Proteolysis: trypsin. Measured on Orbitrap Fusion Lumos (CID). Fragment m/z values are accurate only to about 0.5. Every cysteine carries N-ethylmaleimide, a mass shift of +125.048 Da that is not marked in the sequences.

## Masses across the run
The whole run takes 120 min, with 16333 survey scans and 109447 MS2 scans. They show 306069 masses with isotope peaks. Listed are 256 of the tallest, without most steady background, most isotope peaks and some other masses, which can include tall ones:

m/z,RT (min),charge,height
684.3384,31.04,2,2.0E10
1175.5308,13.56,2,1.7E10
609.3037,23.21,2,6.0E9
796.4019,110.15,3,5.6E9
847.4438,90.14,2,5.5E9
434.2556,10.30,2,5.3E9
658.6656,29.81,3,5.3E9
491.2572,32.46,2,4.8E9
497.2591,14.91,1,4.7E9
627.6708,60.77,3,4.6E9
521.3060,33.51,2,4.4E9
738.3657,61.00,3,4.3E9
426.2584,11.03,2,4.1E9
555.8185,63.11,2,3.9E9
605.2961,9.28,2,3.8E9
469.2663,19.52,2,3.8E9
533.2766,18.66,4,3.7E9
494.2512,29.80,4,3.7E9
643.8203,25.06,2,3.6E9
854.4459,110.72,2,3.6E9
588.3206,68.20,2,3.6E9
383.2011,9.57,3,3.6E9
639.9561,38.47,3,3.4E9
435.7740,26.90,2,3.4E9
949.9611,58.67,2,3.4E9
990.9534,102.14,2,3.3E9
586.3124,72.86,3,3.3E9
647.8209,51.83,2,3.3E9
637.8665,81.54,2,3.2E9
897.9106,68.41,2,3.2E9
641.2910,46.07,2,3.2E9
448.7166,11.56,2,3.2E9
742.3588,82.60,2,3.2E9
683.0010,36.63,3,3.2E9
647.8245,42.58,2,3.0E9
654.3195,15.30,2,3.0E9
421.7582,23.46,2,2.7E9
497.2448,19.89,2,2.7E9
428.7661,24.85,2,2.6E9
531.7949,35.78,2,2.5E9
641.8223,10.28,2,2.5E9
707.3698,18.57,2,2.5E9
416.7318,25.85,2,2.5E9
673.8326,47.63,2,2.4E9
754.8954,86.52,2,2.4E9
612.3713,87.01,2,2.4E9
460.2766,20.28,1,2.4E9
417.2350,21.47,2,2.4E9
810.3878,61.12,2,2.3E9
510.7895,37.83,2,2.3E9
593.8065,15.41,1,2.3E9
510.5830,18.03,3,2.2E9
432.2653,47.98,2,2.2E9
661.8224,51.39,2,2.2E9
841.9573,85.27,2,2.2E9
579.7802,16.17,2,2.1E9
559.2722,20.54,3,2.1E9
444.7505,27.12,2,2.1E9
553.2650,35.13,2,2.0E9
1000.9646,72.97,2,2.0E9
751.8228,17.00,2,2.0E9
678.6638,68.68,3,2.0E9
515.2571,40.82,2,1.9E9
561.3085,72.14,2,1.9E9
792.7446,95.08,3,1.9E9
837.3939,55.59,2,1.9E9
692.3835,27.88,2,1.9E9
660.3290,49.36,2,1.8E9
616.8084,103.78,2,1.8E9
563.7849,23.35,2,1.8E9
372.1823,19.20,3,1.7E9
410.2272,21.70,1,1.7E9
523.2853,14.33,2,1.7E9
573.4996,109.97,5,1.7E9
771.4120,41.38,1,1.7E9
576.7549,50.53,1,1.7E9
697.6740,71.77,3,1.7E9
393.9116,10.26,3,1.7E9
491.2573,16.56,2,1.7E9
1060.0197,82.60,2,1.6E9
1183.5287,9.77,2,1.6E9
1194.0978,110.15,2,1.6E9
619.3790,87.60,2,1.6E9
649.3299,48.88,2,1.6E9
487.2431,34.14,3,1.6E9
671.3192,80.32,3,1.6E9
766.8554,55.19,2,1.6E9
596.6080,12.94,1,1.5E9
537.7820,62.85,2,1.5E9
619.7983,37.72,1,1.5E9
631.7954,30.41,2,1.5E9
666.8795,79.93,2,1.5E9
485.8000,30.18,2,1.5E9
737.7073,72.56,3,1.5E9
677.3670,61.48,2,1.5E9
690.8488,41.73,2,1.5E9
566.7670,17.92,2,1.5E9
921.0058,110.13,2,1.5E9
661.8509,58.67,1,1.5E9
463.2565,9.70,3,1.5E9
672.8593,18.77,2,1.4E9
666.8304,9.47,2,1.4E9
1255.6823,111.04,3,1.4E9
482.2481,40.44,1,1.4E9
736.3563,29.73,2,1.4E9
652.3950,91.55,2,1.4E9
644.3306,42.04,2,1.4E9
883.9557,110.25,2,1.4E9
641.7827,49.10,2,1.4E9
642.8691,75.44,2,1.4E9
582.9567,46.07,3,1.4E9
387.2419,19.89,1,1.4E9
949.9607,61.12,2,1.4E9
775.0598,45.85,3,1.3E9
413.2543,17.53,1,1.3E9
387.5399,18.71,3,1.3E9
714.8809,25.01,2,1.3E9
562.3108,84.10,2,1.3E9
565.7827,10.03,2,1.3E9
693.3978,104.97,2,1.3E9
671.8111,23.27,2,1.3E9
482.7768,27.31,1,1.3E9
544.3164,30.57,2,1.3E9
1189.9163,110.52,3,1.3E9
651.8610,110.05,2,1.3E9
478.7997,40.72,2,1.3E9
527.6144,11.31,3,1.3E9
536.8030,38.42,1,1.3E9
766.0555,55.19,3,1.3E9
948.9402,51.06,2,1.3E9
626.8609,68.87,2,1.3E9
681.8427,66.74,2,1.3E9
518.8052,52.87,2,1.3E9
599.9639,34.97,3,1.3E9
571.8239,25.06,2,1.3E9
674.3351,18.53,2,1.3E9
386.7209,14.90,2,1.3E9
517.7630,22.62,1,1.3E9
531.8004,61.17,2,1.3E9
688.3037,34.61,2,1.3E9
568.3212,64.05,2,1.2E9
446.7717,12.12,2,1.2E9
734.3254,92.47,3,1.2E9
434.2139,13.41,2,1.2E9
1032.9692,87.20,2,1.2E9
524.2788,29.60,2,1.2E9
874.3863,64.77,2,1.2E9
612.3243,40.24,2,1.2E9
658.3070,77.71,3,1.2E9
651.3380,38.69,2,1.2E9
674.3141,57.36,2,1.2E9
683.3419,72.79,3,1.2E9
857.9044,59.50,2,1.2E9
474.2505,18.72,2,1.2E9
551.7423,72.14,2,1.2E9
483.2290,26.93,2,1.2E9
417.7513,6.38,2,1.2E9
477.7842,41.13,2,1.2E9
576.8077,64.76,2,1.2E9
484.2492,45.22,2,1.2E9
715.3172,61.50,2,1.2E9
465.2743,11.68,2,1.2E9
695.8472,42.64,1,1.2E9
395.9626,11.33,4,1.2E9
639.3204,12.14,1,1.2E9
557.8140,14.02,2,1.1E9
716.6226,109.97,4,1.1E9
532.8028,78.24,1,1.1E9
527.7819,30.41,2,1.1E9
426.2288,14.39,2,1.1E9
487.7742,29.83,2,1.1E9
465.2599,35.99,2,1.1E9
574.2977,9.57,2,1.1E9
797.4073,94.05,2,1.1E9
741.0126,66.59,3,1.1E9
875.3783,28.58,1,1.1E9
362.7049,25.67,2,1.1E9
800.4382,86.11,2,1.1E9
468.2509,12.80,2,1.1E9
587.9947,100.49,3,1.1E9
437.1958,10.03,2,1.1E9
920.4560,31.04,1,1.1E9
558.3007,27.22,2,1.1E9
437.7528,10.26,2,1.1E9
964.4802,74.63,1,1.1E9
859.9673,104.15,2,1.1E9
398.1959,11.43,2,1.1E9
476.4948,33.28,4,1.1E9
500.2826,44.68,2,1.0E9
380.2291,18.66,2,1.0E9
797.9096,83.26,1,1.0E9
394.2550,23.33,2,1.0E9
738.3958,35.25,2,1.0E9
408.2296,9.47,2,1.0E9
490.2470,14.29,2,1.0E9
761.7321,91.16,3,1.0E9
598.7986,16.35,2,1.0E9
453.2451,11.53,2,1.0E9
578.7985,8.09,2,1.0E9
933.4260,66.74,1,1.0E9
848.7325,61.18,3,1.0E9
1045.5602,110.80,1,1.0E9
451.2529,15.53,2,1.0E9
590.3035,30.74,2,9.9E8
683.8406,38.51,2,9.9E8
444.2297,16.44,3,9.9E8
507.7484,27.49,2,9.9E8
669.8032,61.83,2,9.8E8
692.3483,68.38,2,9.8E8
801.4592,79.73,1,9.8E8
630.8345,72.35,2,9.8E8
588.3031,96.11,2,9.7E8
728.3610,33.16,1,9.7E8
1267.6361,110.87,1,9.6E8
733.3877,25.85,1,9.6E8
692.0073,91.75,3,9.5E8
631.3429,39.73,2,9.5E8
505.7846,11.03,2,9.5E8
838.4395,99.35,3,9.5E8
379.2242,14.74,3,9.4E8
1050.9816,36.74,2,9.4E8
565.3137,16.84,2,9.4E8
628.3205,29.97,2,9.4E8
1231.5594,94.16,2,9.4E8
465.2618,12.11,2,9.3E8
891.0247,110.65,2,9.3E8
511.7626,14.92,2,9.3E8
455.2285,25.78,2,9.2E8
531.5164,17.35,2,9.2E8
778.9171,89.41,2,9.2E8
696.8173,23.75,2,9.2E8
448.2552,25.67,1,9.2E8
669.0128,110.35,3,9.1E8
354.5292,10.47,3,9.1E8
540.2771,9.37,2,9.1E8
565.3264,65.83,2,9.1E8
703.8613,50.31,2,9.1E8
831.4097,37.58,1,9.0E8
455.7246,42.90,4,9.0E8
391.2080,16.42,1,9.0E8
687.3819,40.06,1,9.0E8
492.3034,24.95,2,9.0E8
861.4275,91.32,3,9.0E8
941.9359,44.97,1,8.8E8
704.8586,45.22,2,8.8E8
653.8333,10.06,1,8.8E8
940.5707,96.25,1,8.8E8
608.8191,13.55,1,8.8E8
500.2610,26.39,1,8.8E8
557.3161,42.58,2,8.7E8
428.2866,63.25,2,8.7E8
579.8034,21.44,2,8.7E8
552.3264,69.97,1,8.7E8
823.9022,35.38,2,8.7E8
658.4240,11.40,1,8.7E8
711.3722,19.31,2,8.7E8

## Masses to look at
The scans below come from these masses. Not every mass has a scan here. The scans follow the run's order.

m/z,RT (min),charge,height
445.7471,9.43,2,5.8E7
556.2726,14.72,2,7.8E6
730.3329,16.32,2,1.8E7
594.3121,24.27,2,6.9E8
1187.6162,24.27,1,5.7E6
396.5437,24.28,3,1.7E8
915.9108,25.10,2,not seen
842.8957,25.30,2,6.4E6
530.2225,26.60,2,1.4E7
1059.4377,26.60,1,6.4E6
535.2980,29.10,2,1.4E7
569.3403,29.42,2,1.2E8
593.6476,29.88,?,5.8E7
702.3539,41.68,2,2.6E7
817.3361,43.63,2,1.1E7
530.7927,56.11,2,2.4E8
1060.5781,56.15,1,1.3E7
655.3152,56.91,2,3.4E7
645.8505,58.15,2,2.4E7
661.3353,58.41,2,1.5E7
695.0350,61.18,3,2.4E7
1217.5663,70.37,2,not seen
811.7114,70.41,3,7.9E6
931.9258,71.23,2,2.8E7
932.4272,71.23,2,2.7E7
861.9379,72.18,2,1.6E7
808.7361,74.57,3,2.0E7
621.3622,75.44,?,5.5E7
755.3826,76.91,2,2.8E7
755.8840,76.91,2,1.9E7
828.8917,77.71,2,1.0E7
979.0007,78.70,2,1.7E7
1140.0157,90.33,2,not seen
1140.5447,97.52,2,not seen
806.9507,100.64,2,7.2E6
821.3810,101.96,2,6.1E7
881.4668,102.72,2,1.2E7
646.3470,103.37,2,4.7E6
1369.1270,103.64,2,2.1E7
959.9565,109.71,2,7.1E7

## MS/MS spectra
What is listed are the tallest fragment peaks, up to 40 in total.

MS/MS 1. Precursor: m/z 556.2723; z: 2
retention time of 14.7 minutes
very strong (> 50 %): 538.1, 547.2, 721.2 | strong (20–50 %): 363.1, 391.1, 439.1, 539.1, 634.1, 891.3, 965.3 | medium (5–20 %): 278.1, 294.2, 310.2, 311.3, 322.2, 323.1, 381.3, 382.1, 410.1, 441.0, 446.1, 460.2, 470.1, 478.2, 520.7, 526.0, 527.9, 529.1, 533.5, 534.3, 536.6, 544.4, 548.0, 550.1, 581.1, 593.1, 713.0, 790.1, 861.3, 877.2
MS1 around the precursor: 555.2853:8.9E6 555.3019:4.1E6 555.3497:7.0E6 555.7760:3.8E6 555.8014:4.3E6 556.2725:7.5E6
Plausible peptides:
1) GYGISSSGEVR (0.99)
Peaks accounted for:
m/z 460.2: y(4)
m/z 634.1: y(6)
m/z 721.2: y(7)
m/z 891.3: y(9)
m/z 446.1: y(9)^2
m/z 527.9: y(10)^2
m/z 278.1: b(3)
m/z 391.1: b(4)
m/z 478.2: b(5)
m/z 363.1: a(4)

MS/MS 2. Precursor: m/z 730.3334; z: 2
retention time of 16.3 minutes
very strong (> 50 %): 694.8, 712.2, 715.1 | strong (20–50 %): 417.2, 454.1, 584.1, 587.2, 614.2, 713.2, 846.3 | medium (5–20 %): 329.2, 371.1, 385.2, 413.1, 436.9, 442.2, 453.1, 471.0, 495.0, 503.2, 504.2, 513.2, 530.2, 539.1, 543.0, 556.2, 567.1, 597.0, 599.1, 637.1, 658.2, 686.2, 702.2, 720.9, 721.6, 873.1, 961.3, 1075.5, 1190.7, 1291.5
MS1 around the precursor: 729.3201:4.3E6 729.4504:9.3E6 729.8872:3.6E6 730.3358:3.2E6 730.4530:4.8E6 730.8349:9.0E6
Plausible peptides:
1) APTDNDMGAGLQNR (0.99)
Peaks accounted for:
m/z 417.2: y(3)
m/z 530.2: y(4)
m/z 587.2: y(5)
m/z 658.2: y(6)
m/z 715.1: y(7)
m/z 846.3: y(8)
m/z 961.3: y(9)
m/z 1075.5: y(10)
m/z 1190.7: y(11)
m/z 1291.5: y(12)
m/z 694.8: y(13)^2
m/z 385.2: b(4)
m/z 614.2: b(6)
m/z 873.1: b(9)
m/z 513.2: y(4)-NH3
m/z 597.0: b(6)-NH3
m/z 471.0: a(5)

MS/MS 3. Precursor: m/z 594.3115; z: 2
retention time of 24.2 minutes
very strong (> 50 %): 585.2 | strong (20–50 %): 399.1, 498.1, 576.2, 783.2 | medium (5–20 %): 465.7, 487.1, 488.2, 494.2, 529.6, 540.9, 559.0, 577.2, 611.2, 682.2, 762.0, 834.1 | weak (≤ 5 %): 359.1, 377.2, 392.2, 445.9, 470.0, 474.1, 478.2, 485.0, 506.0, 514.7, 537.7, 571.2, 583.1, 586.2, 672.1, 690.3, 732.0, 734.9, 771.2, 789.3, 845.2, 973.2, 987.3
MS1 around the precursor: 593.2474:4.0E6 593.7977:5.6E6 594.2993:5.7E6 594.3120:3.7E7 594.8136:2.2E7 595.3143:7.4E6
Plausible peptides:
1) EAGFTAIVSHR (0.99)
Peaks accounted for:
m/z 399.1: y(3)
m/z 498.1: y(4)
m/z 611.2: y(5)
m/z 682.2: y(6)
m/z 783.2: y(7)
m/z 392.2: y(7)^2
m/z 465.7: y(8)^2
m/z 987.3: y(9)
m/z 494.2: y(9)^2
m/z 529.6: y(10)^2
m/z 506.0: b(5)
m/z 690.3: b(7)
m/z 789.3: b(8)
m/z 488.2: b(5)-H2O
m/z 559.0: b(6)-H2O
m/z 672.1: b(7)-H2O
m/z 771.2: b(8)-H2O
m/z 585.2: precursor-H2O^2

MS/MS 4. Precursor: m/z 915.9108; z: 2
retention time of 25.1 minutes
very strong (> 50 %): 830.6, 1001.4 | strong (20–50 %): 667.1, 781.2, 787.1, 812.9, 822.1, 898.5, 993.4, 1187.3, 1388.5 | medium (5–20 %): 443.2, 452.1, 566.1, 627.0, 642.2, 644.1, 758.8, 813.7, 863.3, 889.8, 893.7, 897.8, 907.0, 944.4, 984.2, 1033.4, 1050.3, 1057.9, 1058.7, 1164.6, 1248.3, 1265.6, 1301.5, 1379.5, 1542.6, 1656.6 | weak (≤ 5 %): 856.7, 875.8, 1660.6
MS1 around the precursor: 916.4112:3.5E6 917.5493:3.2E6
Plausible peptides:
1) AVSGQSNWGYNTNYNR (0.99)
Peaks accounted for:
m/z 452.1: y(3)
m/z 566.1: y(4)
m/z 667.1: y(5)
m/z 781.2: y(6)
m/z 944.4: y(7)
m/z 1001.4: y(8)
m/z 1187.3: y(9)
m/z 1301.5: y(10)
m/z 1388.5: y(11)
m/z 758.8: y(12)^2
m/z 787.1: y(13)^2
m/z 1660.6: y(14)
m/z 443.2: b(5)
m/z 644.1: b(7)
m/z 1050.3: b(10)
m/z 1164.6: b(11)
m/z 1265.6: b(12)
m/z 1379.5: b(13)
m/z 1542.6: b(14)
m/z 1656.6: b(15)
m/z 984.2: y(8)-NH3
m/z 642.2: y(10)-H2O^2
m/z 822.1: y(14)-H2O^2
m/z 627.0: b(7)-NH3
m/z 1033.4: b(10)-NH3
m/z 830.6: b(8) or y(14)^2
m/z 907.0: precursor-H2O^2

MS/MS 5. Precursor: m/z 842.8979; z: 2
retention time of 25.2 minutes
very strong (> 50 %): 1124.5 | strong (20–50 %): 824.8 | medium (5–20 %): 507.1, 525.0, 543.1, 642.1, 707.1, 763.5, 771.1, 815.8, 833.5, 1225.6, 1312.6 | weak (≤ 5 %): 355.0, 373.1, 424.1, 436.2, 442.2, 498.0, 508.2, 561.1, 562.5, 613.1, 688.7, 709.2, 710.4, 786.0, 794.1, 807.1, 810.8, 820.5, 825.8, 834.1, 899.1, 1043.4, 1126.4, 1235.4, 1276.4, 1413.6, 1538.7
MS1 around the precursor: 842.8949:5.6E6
Plausible peptides:
1) ASLTSTPQQEGSGYMK (0.99)
Peaks accounted for:
m/z 498.0: y(4)
m/z 642.1: y(6)
m/z 771.1: y(7)
m/z 899.1: y(8)
m/z 1124.5: y(10)
m/z 562.5: y(10)^2
m/z 1225.6: y(11)
m/z 613.1: y(11)^2
m/z 1312.6: y(12)
m/z 1413.6: y(13)
m/z 707.1: y(13)^2
m/z 763.5: y(14)^2
m/z 373.1: b(4)
m/z 561.1: b(6)
m/z 786.0: b(8)
m/z 1043.4: b(10)
m/z 1538.7: b(15)
m/z 424.1: y(3)-NH3
m/z 355.0: b(4)-H2O
m/z 442.2: b(5)-H2O
m/z 543.1: b(6)-H2O

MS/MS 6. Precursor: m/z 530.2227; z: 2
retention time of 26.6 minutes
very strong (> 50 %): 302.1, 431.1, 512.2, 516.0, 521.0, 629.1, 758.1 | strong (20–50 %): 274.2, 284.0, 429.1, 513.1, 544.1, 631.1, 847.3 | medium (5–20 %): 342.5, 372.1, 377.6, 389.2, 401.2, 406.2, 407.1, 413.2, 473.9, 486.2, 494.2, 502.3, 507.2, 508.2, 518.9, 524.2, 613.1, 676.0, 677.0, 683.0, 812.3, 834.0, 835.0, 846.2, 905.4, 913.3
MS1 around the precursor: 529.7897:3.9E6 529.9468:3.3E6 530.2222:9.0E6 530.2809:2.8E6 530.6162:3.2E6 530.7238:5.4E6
Plausible peptides:
1) DWELSGSEH (0.99)
Peaks accounted for:
m/z 372.1: y(3)
m/z 429.1: y(4)
m/z 516.0: y(5)
m/z 629.1: y(6)
m/z 758.1: y(7)
m/z 302.1: b(2)
m/z 431.1: b(3)
m/z 544.1: b(4)
m/z 631.1: b(5)
m/z 284.0: b(2)-H2O
m/z 413.2: b(3)-H2O
m/z 613.1: b(5)-H2O
m/z 274.2: a(2)
m/z 521.0: precursor-H2O^2

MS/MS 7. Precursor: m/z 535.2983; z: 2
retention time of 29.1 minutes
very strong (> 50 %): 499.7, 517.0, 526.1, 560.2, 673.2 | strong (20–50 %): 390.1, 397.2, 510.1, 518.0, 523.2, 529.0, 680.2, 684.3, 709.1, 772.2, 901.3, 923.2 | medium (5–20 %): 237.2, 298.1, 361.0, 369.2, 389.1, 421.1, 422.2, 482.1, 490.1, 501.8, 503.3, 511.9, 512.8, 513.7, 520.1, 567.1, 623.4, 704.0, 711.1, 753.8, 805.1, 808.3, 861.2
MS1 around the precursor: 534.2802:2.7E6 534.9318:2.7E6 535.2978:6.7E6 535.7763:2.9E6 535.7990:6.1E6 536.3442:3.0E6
Plausible peptides:
1) APEVLGINEK (0.99)
Peaks accounted for:
m/z 390.1: y(3)
m/z 560.2: y(5)
m/z 673.2: y(6)
m/z 772.2: y(7)
m/z 901.3: y(8)
m/z 499.7: y(9)^2
m/z 298.1: b(3)
m/z 397.2: b(4)
m/z 510.1: b(5)
m/z 567.1: b(6)
m/z 680.2: b(7)
m/z 923.2: b(9)
m/z 482.1: a(5)
m/z 526.1: precursor-H2O^2

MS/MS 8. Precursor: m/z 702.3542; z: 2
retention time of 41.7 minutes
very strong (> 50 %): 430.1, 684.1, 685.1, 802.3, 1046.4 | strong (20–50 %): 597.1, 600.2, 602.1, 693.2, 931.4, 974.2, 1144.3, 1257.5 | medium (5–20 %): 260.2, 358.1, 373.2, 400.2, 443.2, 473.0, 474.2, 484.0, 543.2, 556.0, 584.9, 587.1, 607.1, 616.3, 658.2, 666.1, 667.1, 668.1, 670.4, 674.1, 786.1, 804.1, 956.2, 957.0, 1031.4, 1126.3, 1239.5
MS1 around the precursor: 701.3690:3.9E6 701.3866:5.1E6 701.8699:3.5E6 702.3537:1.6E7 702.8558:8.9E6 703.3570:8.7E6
Plausible peptides:
1) GDNADETTGIGIIK (0.99)
Peaks accounted for:
m/z 260.2: y(2)
m/z 373.2: y(3)
m/z 430.1: y(4)
m/z 543.2: y(5)
m/z 600.2: y(6)
m/z 802.3: y(8)
m/z 931.4: y(9)
m/z 1046.4: y(10)
m/z 616.3: y(12)^2
m/z 358.1: b(4)
m/z 473.0: b(5)
m/z 602.1: b(6)
m/z 804.1: b(8)
m/z 974.2: b(10)
m/z 1031.4: b(11)
m/z 1144.3: b(12)
m/z 1257.5: b(13)
m/z 584.9: b(6)-NH3
m/z 786.1: b(8)-H2O
m/z 956.2: b(10)-H2O
m/z 1126.3: b(12)-H2O
m/z 1239.5: b(13)-H2O
m/z 693.2: precursor-H2O^2
m/z 957.0: b(10)-H2O iso1

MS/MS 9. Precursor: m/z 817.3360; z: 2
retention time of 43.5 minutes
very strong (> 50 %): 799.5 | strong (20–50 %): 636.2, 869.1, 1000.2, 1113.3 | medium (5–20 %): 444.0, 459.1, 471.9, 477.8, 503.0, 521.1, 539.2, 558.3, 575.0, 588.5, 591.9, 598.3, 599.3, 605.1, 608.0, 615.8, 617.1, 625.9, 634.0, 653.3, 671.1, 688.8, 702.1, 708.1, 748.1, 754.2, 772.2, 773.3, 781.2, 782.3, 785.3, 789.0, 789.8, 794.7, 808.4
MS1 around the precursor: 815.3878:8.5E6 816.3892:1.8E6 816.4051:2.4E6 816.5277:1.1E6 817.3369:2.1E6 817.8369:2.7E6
Plausible peptides:
1) SMGNMLMDQSDNYK (0.99)
Peaks accounted for:
m/z 625.9: y(5)
m/z 754.2: y(6)
m/z 869.1: y(7)
m/z 1000.2: y(8)
m/z 1113.3: y(9)
m/z 708.1: y(12)^2
m/z 634.0: b(6)
m/z 608.0: y(5)-H2O
m/z 503.0: b(5)-H2O
m/z 617.1: b(6)-NH3
m/z 748.1: b(7)-NH3
m/z 671.1: y(11)-H2O^2 or y(11)-NH3^2
m/z 808.4: precursor-H2O^2

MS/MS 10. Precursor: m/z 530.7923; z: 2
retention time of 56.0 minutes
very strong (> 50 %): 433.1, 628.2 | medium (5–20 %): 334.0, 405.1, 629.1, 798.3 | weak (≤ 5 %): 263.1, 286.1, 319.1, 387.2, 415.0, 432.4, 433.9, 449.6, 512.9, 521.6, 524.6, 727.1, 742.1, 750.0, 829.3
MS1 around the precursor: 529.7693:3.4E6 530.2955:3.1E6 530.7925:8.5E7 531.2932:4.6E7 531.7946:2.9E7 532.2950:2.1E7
Plausible peptides:
1) FDAVPVLSGR (0.99)
Peaks accounted for:
m/z 319.1: y(3)
m/z 628.2: y(6)
m/z 727.1: y(7)
m/z 798.3: y(8)
m/z 263.1: b(2)
m/z 334.0: b(3)
m/z 433.1: b(4)
m/z 829.3: b(8)
m/z 405.1: a(4)
m/z 521.6: precursor-H2O^2
m/z 433.9: b(4) iso1

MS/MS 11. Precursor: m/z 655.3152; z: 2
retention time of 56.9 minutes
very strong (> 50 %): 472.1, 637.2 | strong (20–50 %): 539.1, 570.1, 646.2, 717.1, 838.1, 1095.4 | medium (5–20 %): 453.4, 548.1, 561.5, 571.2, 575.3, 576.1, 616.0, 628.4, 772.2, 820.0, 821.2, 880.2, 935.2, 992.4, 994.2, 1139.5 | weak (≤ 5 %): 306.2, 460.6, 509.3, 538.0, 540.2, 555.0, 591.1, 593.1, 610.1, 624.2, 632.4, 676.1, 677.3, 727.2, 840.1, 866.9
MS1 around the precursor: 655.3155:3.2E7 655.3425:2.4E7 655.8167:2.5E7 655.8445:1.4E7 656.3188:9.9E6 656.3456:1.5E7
Plausible peptides:
1) LTTNYTYFMR (0.99)
Peaks accounted for:
m/z 306.2: y(2)
m/z 616.0: y(4)
m/z 717.1: y(5)
m/z 880.2: y(6)
m/z 994.2: y(7)
m/z 1095.4: y(8)
m/z 548.1: y(8)^2
m/z 593.1: b(5)
m/z 539.1: y(8)-H2O^2
m/z 575.3: b(5)-H2O
m/z 576.1: b(5)-NH3
m/z 676.1: b(6)-H2O
m/z 840.1: b(7)-NH3
m/z 646.2: precursor-H2O^2

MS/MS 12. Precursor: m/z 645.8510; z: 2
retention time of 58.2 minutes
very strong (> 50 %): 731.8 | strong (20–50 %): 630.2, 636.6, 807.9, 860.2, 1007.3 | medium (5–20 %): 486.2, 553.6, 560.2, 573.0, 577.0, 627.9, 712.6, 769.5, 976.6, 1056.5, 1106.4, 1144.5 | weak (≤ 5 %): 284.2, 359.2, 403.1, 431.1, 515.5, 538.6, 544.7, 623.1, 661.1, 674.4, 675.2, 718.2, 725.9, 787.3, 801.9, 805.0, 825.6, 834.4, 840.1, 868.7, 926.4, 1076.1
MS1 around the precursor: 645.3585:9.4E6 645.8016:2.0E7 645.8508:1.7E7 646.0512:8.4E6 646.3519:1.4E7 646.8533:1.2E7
Plausible peptides:
1) IAVFETGSPLEK (0.99)
Peaks accounted for:
m/z 486.2: y(4)
m/z 573.0: y(5)
m/z 630.2: y(6)
m/z 860.2: y(8)
m/z 1007.3: y(9)
m/z 1106.4: y(10)
m/z 553.6: y(10)^2
m/z 284.2: b(3)
m/z 431.1: b(4)
m/z 560.2: b(5)
m/z 661.1: b(6)
m/z 718.2: b(7)
m/z 1144.5: b(11)
m/z 787.3: b(8)-H2O
m/z 403.1: a(4)
m/z 636.6: precursor-H2O^2

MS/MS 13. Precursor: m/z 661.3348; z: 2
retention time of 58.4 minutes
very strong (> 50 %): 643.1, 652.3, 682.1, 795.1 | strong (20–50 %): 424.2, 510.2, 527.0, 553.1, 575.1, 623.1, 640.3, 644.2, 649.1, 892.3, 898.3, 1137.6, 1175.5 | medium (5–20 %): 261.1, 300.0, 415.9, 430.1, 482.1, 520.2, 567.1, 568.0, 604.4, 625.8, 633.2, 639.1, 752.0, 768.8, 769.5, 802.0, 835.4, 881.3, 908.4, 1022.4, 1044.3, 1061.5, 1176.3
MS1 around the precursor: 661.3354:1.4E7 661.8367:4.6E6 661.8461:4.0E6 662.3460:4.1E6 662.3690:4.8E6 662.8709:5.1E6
Plausible peptides:
1) ALDNLIEEYNK (0.99)
Peaks accounted for:
m/z 261.1: y(2)
m/z 424.2: y(3)
m/z 553.1: y(4)
m/z 682.1: y(5)
m/z 795.1: y(6)
m/z 908.4: y(7)
m/z 1022.4: y(8)
m/z 1137.6: y(9)
m/z 625.8: y(10)^2
m/z 300.0: b(3)
m/z 527.0: b(5)
m/z 640.3: b(6)
m/z 769.5: b(7)
m/z 898.3: b(8)
m/z 1061.5: b(9)
m/z 1175.5: b(10)
m/z 881.3: b(8)-NH3
m/z 1044.3: b(9)-NH3
m/z 652.3: precursor-H2O^2
m/z 1176.3: b(10) iso1

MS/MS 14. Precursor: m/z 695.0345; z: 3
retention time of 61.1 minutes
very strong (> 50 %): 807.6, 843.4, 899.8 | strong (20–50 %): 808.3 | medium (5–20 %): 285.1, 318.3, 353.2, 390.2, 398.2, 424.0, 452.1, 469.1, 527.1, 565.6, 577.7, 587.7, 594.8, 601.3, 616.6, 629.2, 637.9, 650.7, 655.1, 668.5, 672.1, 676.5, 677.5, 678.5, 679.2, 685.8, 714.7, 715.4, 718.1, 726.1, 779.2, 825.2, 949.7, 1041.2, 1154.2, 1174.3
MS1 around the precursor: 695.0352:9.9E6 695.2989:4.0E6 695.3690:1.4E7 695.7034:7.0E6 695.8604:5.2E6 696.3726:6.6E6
Plausible peptides:
1) ANVIAGEAGGITQHIGAYNVK (0.99)
Peaks accounted for:
m/z 565.6: y(10)^2
m/z 650.7: y(12)^2
m/z 679.2: y(13)^2
m/z 714.7: y(14)^2
m/z 779.2: y(15)^2
m/z 807.6: y(16)^2
m/z 843.4: y(17)^2
m/z 899.8: y(18)^2
m/z 949.7: y(19)^2
m/z 285.1: b(3)
m/z 398.2: b(4)
m/z 469.1: b(5)
m/z 655.1: b(7)
m/z 726.1: b(8)
m/z 452.1: b(5)-NH3

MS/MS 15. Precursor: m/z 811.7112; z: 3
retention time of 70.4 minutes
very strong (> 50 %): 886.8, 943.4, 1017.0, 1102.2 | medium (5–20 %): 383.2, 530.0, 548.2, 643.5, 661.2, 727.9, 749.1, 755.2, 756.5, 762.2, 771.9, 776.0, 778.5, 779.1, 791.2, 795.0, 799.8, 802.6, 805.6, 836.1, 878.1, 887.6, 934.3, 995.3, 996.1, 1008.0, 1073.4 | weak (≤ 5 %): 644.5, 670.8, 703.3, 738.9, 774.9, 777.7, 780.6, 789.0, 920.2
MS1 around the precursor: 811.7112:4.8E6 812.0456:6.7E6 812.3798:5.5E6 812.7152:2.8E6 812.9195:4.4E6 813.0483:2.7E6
Plausible peptides:
1) TEGLFLTDTGGHYYEGSTDITR (0.99)
Peaks accounted for:
m/z 749.1: y(7)
m/z 779.1: y(14)^2
m/z 836.1: y(15)^2
m/z 886.8: y(16)^2
m/z 943.4: y(17)^2
m/z 1017.0: y(18)^2
m/z 1073.4: y(19)^2
m/z 1102.2: y(20)^2
m/z 548.2: b(5)
m/z 661.2: b(6)
m/z 762.2: b(7)
m/z 934.3: y(17)-H2O^2
m/z 530.0: b(5)-H2O
m/z 805.6: precursor-H2O^3

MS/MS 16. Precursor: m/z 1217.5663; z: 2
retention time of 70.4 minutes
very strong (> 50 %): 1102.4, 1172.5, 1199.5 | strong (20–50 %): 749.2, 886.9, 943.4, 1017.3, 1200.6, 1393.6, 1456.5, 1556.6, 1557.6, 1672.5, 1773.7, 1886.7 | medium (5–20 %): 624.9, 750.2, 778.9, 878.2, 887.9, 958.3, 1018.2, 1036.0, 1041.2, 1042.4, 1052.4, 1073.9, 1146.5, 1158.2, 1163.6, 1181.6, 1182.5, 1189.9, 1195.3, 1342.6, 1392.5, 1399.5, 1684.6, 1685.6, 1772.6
Plausible peptides:
1) TEGLFLTDTGGHYYEGSTDITR selected as M+1 (0.90)
Peaks accounted for:
m/z 749.2: y(7)
m/z 878.2: y(8)
m/z 1041.2: y(9)
m/z 1556.6: y(14)
m/z 778.9: y(14)^2
m/z 1772.6: y(16)
m/z 886.9: y(16)^2
m/z 943.4: y(17)^2
m/z 1073.9: y(19)^2
m/z 1102.4: y(20)^2
m/z 1392.5: b(13)
m/z 1684.6: b(15)
m/z 1017.3: b(10)-H2O or y(18)^2
m/z 750.2: y(7) iso1
m/z 1042.4: y(9) iso1
m/z 1685.6: b(15) iso1

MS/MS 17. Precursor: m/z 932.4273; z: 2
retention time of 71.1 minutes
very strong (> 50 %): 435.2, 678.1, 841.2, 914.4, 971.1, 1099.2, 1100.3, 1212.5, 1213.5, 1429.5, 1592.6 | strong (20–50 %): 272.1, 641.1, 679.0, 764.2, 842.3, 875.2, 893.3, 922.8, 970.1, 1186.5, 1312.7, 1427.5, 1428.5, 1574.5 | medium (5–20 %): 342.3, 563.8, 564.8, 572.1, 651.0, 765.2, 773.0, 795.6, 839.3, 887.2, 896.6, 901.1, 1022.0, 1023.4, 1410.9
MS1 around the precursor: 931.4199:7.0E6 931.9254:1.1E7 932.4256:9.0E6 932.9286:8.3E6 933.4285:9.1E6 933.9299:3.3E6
Plausible peptides:
1) VSSYDVLEEYN[Deamidated]EYPR (0.55)
2) VSSYDVLEEYNEYPR selected as M+1 (0.35)
Fragments explained for the first candidate:
m/z 272.1: y(2)
m/z 435.2: y(3)
m/z 1100.3: y(8)
m/z 1213.5: y(9)
m/z 1312.7: y(10)
m/z 1427.5: y(11)
m/z 795.6: y(12)^2
m/z 839.3: y(13)^2
m/z 764.2: b(7)
m/z 893.3: b(8)
m/z 1429.5: b(12)
m/z 1592.6: b(13)
m/z 1574.5: b(13)-H2O
m/z 765.2: b(7) iso1
m/z 1428.5: y(11) iso1

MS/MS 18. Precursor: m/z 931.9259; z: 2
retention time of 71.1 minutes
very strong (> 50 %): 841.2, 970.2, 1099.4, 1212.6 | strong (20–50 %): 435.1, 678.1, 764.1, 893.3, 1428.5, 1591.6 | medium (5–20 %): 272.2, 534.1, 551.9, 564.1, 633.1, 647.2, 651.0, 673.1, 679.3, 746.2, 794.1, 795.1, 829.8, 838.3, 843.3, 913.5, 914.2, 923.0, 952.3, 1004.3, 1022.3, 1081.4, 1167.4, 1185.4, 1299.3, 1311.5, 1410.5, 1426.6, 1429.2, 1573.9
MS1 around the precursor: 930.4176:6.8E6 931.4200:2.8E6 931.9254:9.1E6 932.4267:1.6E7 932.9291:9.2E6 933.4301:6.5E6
Plausible peptides:
1) VSSYDVLEEYNEYPR (0.99)
Peaks accounted for:
m/z 272.2: y(2)
m/z 435.1: y(3)
m/z 564.1: y(4)
m/z 678.1: y(5)
m/z 841.2: y(6)
m/z 970.2: y(7)
m/z 1099.4: y(8)
m/z 1212.6: y(9)
m/z 1311.5: y(10)
m/z 1426.6: y(11)
m/z 795.1: y(12)^2
m/z 551.9: b(5)
m/z 651.0: b(6)
m/z 764.1: b(7)
m/z 893.3: b(8)
m/z 1022.3: b(9)
m/z 1185.4: b(10)
m/z 1299.3: b(11)
m/z 1428.5: b(12)
m/z 1591.6: b(13)
m/z 952.3: y(7)-H2O
m/z 1081.4: y(8)-H2O
m/z 647.2: y(10)-H2O^2
m/z 829.8: y(13)-H2O^2
m/z 534.1: b(5)-H2O
m/z 633.1: b(6)-H2O
m/z 746.2: b(7)-H2O
m/z 1004.3: b(9)-H2O
m/z 1167.4: b(10)-H2O
m/z 1410.5: b(12)-H2O
m/z 923.0: precursor-H2O^2
m/z 679.3: y(5) iso1

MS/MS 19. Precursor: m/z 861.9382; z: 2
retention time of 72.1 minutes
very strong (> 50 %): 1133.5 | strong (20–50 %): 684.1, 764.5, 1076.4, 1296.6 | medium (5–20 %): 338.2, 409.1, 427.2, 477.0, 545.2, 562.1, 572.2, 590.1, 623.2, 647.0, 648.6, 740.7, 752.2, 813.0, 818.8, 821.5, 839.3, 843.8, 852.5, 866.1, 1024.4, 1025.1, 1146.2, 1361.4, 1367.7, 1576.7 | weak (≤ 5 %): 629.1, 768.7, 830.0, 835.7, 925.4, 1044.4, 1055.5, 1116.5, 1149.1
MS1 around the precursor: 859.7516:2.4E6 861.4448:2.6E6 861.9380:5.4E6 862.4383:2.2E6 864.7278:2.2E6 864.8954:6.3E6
Plausible peptides:
1) ELIAYGPINENFSQK (0.99)
Peaks accounted for:
m/z 623.2: y(5)
m/z 752.2: y(6)
m/z 866.1: y(7)
m/z 1076.4: y(9)
m/z 1133.5: y(10)
m/z 1296.6: y(11)
m/z 648.6: y(11)^2
m/z 1367.7: y(12)
m/z 684.1: y(12)^2
m/z 740.7: y(13)^2
m/z 427.2: b(4)
m/z 590.1: b(5)
m/z 647.0: b(6)
m/z 1361.4: b(12)
m/z 1116.5: y(10)-NH3
m/z 338.2: b(3)-H2O
m/z 409.1: b(4)-H2O
m/z 572.2: b(5)-H2O
m/z 629.1: b(6)-H2O
m/z 839.3: b(8)-H2O
m/z 562.1: a(5)

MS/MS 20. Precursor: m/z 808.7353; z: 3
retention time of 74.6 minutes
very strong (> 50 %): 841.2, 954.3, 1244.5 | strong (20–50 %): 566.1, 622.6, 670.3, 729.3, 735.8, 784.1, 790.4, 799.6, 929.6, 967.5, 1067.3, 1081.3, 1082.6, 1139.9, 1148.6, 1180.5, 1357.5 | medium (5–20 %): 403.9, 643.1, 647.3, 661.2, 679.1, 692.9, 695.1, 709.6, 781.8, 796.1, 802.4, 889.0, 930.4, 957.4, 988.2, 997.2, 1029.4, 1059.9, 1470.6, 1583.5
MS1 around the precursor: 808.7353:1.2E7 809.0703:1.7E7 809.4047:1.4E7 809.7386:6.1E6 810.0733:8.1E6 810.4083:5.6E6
Plausible peptides:
1) RFFDATNDGGYLLIGHSEGLNK (0.99)
Peaks accounted for:
m/z 647.3: y(6)
m/z 784.1: y(7)
m/z 841.2: y(8)
m/z 954.3: y(9)
m/z 1067.3: y(10)
m/z 1180.5: y(11)
m/z 729.3: y(14)^2
m/z 929.6: y(18)^2
m/z 566.1: b(4)
m/z 967.5: b(8)
m/z 1081.3: b(10)
m/z 1244.5: b(11)
m/z 1357.5: b(12)
m/z 679.1: b(12)^2
m/z 1470.6: b(13)
m/z 735.8: b(13)^2
m/z 1583.5: b(14)
m/z 997.2: b(18)^2
m/z 1082.6: b(20)^2
m/z 1139.9: b(21)^2
m/z 670.3: b(12)-H2O^2
m/z 622.6: b(11)^2 or b(17)^3

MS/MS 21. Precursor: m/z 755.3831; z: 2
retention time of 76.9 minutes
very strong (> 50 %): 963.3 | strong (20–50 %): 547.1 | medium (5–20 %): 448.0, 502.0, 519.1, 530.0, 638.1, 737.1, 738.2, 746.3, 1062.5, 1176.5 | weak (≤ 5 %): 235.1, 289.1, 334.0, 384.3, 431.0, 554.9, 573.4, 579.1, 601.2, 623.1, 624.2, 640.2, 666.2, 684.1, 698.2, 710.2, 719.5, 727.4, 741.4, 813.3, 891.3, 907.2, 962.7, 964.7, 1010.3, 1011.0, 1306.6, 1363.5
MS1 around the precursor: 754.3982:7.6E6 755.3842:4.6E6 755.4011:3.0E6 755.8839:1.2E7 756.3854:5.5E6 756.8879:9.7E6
Plausible peptides:
1) YAVNVPEASFDLGK (0.99)
Peaks accounted for:
m/z 579.1: y(5)
m/z 666.2: y(6)
m/z 737.1: y(7)
m/z 963.3: y(9)
m/z 1062.5: y(10)
m/z 1176.5: y(11)
m/z 638.1: y(12)^2
m/z 235.1: b(2)
m/z 334.0: b(3)
m/z 448.0: b(4)
m/z 547.1: b(5)
m/z 1306.6: b(12)
m/z 1363.5: b(13)
m/z 431.0: b(4)-NH3
m/z 530.0: b(5)-NH3
m/z 519.1: a(5)
m/z 746.3: precursor-H2O^2
m/z 738.2: y(7) iso1

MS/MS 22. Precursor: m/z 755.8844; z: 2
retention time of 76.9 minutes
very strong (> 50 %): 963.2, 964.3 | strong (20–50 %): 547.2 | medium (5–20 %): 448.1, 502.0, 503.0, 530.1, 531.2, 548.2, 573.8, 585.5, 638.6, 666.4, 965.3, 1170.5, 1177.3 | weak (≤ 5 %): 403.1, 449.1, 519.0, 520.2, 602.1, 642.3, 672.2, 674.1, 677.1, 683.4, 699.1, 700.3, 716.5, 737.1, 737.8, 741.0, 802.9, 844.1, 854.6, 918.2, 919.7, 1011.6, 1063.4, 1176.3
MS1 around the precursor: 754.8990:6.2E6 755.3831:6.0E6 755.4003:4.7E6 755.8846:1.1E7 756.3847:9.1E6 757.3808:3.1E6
Plausible peptides:
1) YAVNVPEASFDLGK selected as M+1 (0.99)
Peaks accounted for:
m/z 666.4: y(6)
m/z 737.1: y(7)
m/z 963.2: y(9)
m/z 638.6: y(12)^2
m/z 448.1: b(4)
m/z 547.2: b(5)
m/z 530.1: b(5)-NH3
m/z 519.0: a(5)
m/z 449.1: b(4) iso1
m/z 548.2: b(5) iso1

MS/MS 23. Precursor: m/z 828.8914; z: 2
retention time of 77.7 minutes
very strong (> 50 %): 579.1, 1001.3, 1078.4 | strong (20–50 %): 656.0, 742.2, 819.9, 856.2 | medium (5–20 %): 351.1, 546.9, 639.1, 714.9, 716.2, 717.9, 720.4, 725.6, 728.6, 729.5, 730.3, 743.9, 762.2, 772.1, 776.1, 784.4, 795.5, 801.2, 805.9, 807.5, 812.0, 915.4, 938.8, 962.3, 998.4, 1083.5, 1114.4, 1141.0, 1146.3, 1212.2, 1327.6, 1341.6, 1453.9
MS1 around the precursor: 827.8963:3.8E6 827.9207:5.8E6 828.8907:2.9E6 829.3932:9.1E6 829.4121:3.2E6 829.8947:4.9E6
Plausible peptides:
1) VVMDENINYPMFGK (0.99)
Peaks accounted for:
m/z 351.1: y(3)
m/z 579.1: y(5)
m/z 742.2: y(6)
m/z 856.2: y(7)
m/z 1083.5: y(9)
m/z 1212.2: y(10)
m/z 1327.6: y(11)
m/z 801.2: b(7)
m/z 915.4: b(8)
m/z 1078.4: b(9)
m/z 819.9: precursor-H2O^2

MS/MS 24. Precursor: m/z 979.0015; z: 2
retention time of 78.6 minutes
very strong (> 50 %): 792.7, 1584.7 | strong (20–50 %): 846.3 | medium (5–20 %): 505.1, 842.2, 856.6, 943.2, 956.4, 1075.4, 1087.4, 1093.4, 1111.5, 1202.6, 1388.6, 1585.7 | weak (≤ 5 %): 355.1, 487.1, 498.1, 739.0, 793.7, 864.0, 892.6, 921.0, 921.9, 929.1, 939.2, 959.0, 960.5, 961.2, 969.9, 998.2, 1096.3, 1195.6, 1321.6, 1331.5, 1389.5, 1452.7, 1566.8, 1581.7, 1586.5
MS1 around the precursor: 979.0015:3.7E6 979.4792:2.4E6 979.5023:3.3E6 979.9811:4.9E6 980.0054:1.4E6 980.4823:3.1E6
Plausible peptides:
1) ATTVPVGEDQLPMLEQTK (0.99)
Peaks accounted for:
m/z 505.1: y(4)
m/z 846.3: y(7)
m/z 1087.4: y(9)
m/z 1202.6: y(10)
m/z 1331.5: y(11)
m/z 1388.6: y(12)
m/z 1584.7: y(14)
m/z 792.7: y(14)^2
m/z 842.2: y(15)^2
m/z 1111.5: b(11)
m/z 1452.7: b(14)
m/z 1581.7: b(15)
m/z 487.1: y(4)-H2O
m/z 1566.8: y(14)-H2O
m/z 355.1: b(4)-H2O
m/z 1093.4: b(11)-H2O
m/z 1321.6: b(13)-H2O
m/z 969.9: precursor-H2O^2
m/z 1389.5: y(12) iso1
m/z 1585.7: y(14) iso1

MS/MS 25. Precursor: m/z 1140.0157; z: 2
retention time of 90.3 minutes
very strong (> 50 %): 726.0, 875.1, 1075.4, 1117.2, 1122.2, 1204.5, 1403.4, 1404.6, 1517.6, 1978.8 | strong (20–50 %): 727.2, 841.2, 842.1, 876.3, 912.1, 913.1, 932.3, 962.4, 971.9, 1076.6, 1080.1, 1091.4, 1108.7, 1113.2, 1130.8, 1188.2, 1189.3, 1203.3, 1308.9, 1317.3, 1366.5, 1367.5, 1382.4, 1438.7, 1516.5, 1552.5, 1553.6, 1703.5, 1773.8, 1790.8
Plausible peptides:
1) YHGMSSVLSQ[Deamidated]LYADGYMEAR (0.90)
Peaks accounted for:
m/z 726.0: y(6)
m/z 841.2: y(7)
m/z 912.1: y(8)
m/z 1075.4: y(9)
m/z 1188.2: y(10)
m/z 1317.3: y(11)
m/z 1404.6: y(12)
m/z 1517.6: y(13)
m/z 1703.5: y(15)
m/z 1790.8: y(16)
m/z 1978.8: y(18)
m/z 875.1: b(8)
m/z 962.4: b(9)
m/z 1091.4: b(10)
m/z 1204.5: b(11)
m/z 1367.5: b(12)
m/z 1438.7: b(13)
m/z 1773.8: b(16) or y(16)-NH3
m/z 1130.8: precursor-H2O^2
m/z 727.2: y(6) iso1
m/z 842.1: y(7) iso1
m/z 876.3: b(8) iso1
m/z 1076.6: y(9) iso1

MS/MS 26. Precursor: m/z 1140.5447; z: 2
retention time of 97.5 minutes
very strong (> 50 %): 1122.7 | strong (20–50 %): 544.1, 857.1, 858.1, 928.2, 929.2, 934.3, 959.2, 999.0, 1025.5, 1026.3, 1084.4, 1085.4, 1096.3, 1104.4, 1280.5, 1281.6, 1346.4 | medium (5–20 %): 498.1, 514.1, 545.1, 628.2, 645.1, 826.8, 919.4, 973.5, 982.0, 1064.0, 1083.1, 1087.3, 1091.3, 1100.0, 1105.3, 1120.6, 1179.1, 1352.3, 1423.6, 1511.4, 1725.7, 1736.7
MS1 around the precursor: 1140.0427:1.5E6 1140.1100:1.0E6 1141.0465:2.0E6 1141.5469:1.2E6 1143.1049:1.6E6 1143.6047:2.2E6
Plausible peptides:
1) VCNLDTCPVGVATQNPELR selected as M+1 (0.65)
2) anything else (0.35)
Peaks accounted for:
m/z 514.1: y(4)
m/z 628.2: y(5)
m/z 928.2: y(8)
m/z 1084.4: y(10)
m/z 1280.5: y(12)
m/z 919.4: y(16)^2
m/z 1096.3: b(8)
m/z 982.0: b(7)-NH3
m/z 929.2: y(8) iso1

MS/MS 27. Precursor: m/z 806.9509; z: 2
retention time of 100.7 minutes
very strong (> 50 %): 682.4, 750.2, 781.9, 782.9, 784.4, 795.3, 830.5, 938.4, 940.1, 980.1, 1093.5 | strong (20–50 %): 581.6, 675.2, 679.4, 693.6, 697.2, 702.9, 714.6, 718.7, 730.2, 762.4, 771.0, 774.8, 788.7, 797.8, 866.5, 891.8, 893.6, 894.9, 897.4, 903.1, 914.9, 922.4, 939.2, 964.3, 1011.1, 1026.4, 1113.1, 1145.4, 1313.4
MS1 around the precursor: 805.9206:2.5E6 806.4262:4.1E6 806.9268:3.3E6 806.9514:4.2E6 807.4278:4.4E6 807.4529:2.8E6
Plausible peptides:
1) IYGSVLNALTITGYK (0.99)
Peaks accounted for:
m/z 682.4: y(6)
m/z 795.3: y(7)
m/z 866.5: y(8)
m/z 1093.5: y(10)
m/z 1145.4: b(11)
m/z 797.8: precursor-H2O^2

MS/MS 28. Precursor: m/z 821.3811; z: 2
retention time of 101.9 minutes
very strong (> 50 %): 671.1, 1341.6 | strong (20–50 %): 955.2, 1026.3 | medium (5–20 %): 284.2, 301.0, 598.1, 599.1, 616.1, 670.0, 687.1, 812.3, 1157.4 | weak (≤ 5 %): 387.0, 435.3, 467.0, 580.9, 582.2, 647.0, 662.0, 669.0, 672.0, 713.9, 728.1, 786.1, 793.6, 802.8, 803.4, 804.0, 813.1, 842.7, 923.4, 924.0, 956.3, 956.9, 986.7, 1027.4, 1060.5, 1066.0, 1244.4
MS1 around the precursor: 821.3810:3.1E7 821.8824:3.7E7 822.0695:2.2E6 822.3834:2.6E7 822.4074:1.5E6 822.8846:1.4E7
Plausible peptides:
1) WNPSMAPYIFMER (0.98)
Peaks accounted for:
m/z 582.2: y(4)
m/z 955.2: y(7)
m/z 1026.3: y(8)
m/z 1157.4: y(9)
m/z 1244.4: y(10)
m/z 1341.6: y(11)
m/z 671.1: y(11)^2
m/z 301.0: b(2)
m/z 616.1: b(5)
m/z 687.1: b(6)
m/z 1060.5: b(9)
m/z 467.0: b(4)-H2O
m/z 598.1: b(5)-H2O
m/z 599.1: b(5)-NH3
m/z 670.0: b(6)-NH3 or b(11)^2
m/z 812.3: precursor-H2O^2
m/z 956.3: y(7) iso1
m/z 1027.4: y(8) iso1

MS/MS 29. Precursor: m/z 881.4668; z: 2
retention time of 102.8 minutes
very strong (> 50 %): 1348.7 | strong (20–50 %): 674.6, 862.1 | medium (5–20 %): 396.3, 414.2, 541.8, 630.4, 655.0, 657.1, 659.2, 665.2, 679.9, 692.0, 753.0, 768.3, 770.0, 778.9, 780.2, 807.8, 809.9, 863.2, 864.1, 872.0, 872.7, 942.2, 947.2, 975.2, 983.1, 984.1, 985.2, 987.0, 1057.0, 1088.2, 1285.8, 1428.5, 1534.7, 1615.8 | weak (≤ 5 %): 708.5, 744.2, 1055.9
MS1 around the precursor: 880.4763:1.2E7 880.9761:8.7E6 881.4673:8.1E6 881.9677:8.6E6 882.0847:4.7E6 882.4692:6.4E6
Plausible peptides:
1) QVSVPYLIGLTEDEAK (0.90)
Peaks accounted for:
m/z 692.0: y(6)
m/z 862.1: y(8)
m/z 975.2: y(9)
m/z 1348.7: y(12)
m/z 674.6: y(12)^2
m/z 1534.7: y(14)
m/z 414.2: b(4)
m/z 1615.8: b(15)
m/z 396.3: b(4)-H2O
m/z 657.1: b(6)-NH3
m/z 872.0: precursor-H2O^2
m/z 863.2: y(8) iso1

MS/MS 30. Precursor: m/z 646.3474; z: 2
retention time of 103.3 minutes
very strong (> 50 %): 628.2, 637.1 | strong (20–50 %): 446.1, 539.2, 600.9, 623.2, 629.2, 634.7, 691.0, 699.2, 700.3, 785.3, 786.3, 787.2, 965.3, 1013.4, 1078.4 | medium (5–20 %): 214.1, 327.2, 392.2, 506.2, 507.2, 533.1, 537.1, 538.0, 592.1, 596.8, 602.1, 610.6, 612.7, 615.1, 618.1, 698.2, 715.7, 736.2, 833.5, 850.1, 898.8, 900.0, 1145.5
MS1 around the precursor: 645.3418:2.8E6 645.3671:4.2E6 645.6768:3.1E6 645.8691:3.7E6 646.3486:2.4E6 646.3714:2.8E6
Plausible peptides:
1) VNLDNLFDTLK (0.99)
Peaks accounted for:
m/z 623.2: y(5)
m/z 736.2: y(6)
m/z 850.1: y(7)
m/z 965.3: y(8)
m/z 1078.4: y(9)
m/z 596.8: y(10)^2
m/z 214.1: b(2)
m/z 327.2: b(3)
m/z 1145.5: b(10)
m/z 538.0: b(5)-H2O
m/z 637.1: precursor-H2O^2

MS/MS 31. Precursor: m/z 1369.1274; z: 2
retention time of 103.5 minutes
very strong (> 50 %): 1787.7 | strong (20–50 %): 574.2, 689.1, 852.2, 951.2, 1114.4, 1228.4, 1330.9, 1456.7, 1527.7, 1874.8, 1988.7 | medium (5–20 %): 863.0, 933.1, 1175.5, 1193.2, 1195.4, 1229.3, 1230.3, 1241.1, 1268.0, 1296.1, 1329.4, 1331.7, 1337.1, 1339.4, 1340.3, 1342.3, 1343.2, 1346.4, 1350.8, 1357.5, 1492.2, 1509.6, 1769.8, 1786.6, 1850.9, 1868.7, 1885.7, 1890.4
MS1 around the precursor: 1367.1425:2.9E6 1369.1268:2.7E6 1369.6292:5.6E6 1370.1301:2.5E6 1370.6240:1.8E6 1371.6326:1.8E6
Plausible peptides:
1) TTGNNNFNSPYAVENYVYDATNIR (0.99)
Peaks accounted for:
m/z 574.2: y(5)
m/z 689.1: y(6)
m/z 852.2: y(7)
m/z 951.2: y(8)
m/z 1114.4: y(9)
m/z 1228.4: y(10)
m/z 1357.5: y(11)
m/z 1456.7: y(12)
m/z 1527.7: y(13)
m/z 1787.7: y(15)
m/z 1874.8: y(16)
m/z 1988.7: y(17)
m/z 1268.0: y(22)^2
m/z 863.0: b(8)
m/z 1509.6: b(14)
m/z 1786.6: b(16)
m/z 1885.7: b(17)
m/z 1339.4: y(11)-H2O
m/z 933.1: b(9)-NH3
m/z 1193.2: b(11)-NH3
m/z 1492.2: b(14)-NH3
m/z 1868.7: b(17)-NH3
m/z 1769.8: y(15)-H2O or b(16)-NH3
m/z 1229.3: y(10) iso1
m/z 1340.3: y(11)-H2O iso1

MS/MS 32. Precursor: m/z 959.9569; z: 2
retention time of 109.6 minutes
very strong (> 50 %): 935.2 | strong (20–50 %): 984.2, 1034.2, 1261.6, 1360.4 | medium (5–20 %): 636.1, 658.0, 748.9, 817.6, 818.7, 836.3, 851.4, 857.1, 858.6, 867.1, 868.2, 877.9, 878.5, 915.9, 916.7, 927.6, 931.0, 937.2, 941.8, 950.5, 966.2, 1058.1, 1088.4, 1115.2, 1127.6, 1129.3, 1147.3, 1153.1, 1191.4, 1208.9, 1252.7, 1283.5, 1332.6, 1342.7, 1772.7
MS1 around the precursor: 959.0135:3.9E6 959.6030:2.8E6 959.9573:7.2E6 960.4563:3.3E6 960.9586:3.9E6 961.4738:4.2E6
Plausible peptides:
1) SEDNLVNLVGEINEMDK (0.99)
Peaks accounted for:
m/z 636.1: y(5)
m/z 748.9: y(6)
m/z 935.2: y(8)
m/z 1034.2: y(9)
m/z 1147.3: y(10)
m/z 1261.6: y(11)
m/z 1360.4: y(12)
m/z 658.0: b(6)
m/z 984.2: b(9)
m/z 1283.5: b(12)
m/z 1772.7: b(16)
m/z 1129.3: y(10)-H2O
m/z 867.1: b(8)-H2O
m/z 868.2: b(8)-NH3
m/z 966.2: b(9)-H2O
m/z 950.5: precursor-H2O^2

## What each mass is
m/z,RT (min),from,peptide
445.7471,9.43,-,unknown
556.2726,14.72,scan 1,GYGISSSGEVR
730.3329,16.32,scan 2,APTDNDMGAGLQNR
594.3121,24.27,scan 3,EAGFTAIVSHR
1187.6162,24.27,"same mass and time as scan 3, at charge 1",EAGFTAIVSHR
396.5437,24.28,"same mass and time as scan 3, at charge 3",EAGFTAIVSHR
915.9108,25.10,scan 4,AVSGQSNWGYNTNYNR
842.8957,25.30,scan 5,ASLTSTPQQEGSGYMK
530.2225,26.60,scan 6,DWELSGSEH
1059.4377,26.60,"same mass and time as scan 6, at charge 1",DWELSGSEH
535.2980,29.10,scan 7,APEVLGINEK
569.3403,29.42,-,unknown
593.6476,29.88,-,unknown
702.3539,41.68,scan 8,GDNADETTGIGIIK
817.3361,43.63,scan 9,SMGNMLMDQSDNYK
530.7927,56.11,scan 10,FDAVPVLSGR
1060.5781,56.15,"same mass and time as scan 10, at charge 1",FDAVPVLSGR
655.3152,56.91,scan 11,LTTNYTYFMR
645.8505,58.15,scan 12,IAVFETGSPLEK
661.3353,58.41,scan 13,ALDNLIEEYNK
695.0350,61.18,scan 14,ANVIAGEAGGITQHIGAYNVK
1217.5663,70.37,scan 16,TEGLFLTDTGGHYYEGSTDITR selected as M+1
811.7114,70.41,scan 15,TEGLFLTDTGGHYYEGSTDITR
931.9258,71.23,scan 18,VSSYDVLEEYNEYPR
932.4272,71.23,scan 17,VSSYDVLEEYN[Deamidated]EYPR (uncertain)
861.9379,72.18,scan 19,ELIAYGPINENFSQK
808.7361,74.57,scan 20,RFFDATNDGGYLLIGHSEGLNK
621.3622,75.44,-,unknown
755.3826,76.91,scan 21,YAVNVPEASFDLGK
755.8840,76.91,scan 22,YAVNVPEASFDLGK selected as M+1
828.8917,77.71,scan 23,VVMDENINYPMFGK
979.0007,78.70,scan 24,ATTVPVGEDQLPMLEQTK
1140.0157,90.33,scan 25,YHGMSSVLSQ[Deamidated]LYADGYMEAR
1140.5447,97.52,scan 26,VCNLDTCPVGVATQNPELR selected as M+1 (uncertain)
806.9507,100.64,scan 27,IYGSVLNALTITGYK
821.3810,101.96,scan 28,WNPSMAPYIFMER
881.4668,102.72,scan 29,QVSVPYLIGLTEDEAK
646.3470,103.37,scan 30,VNLDNLFDTLK
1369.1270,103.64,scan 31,TTGNNNFNSPYAVENYVYDATNIR
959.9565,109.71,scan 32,SEDNLVNLVGEINEMDK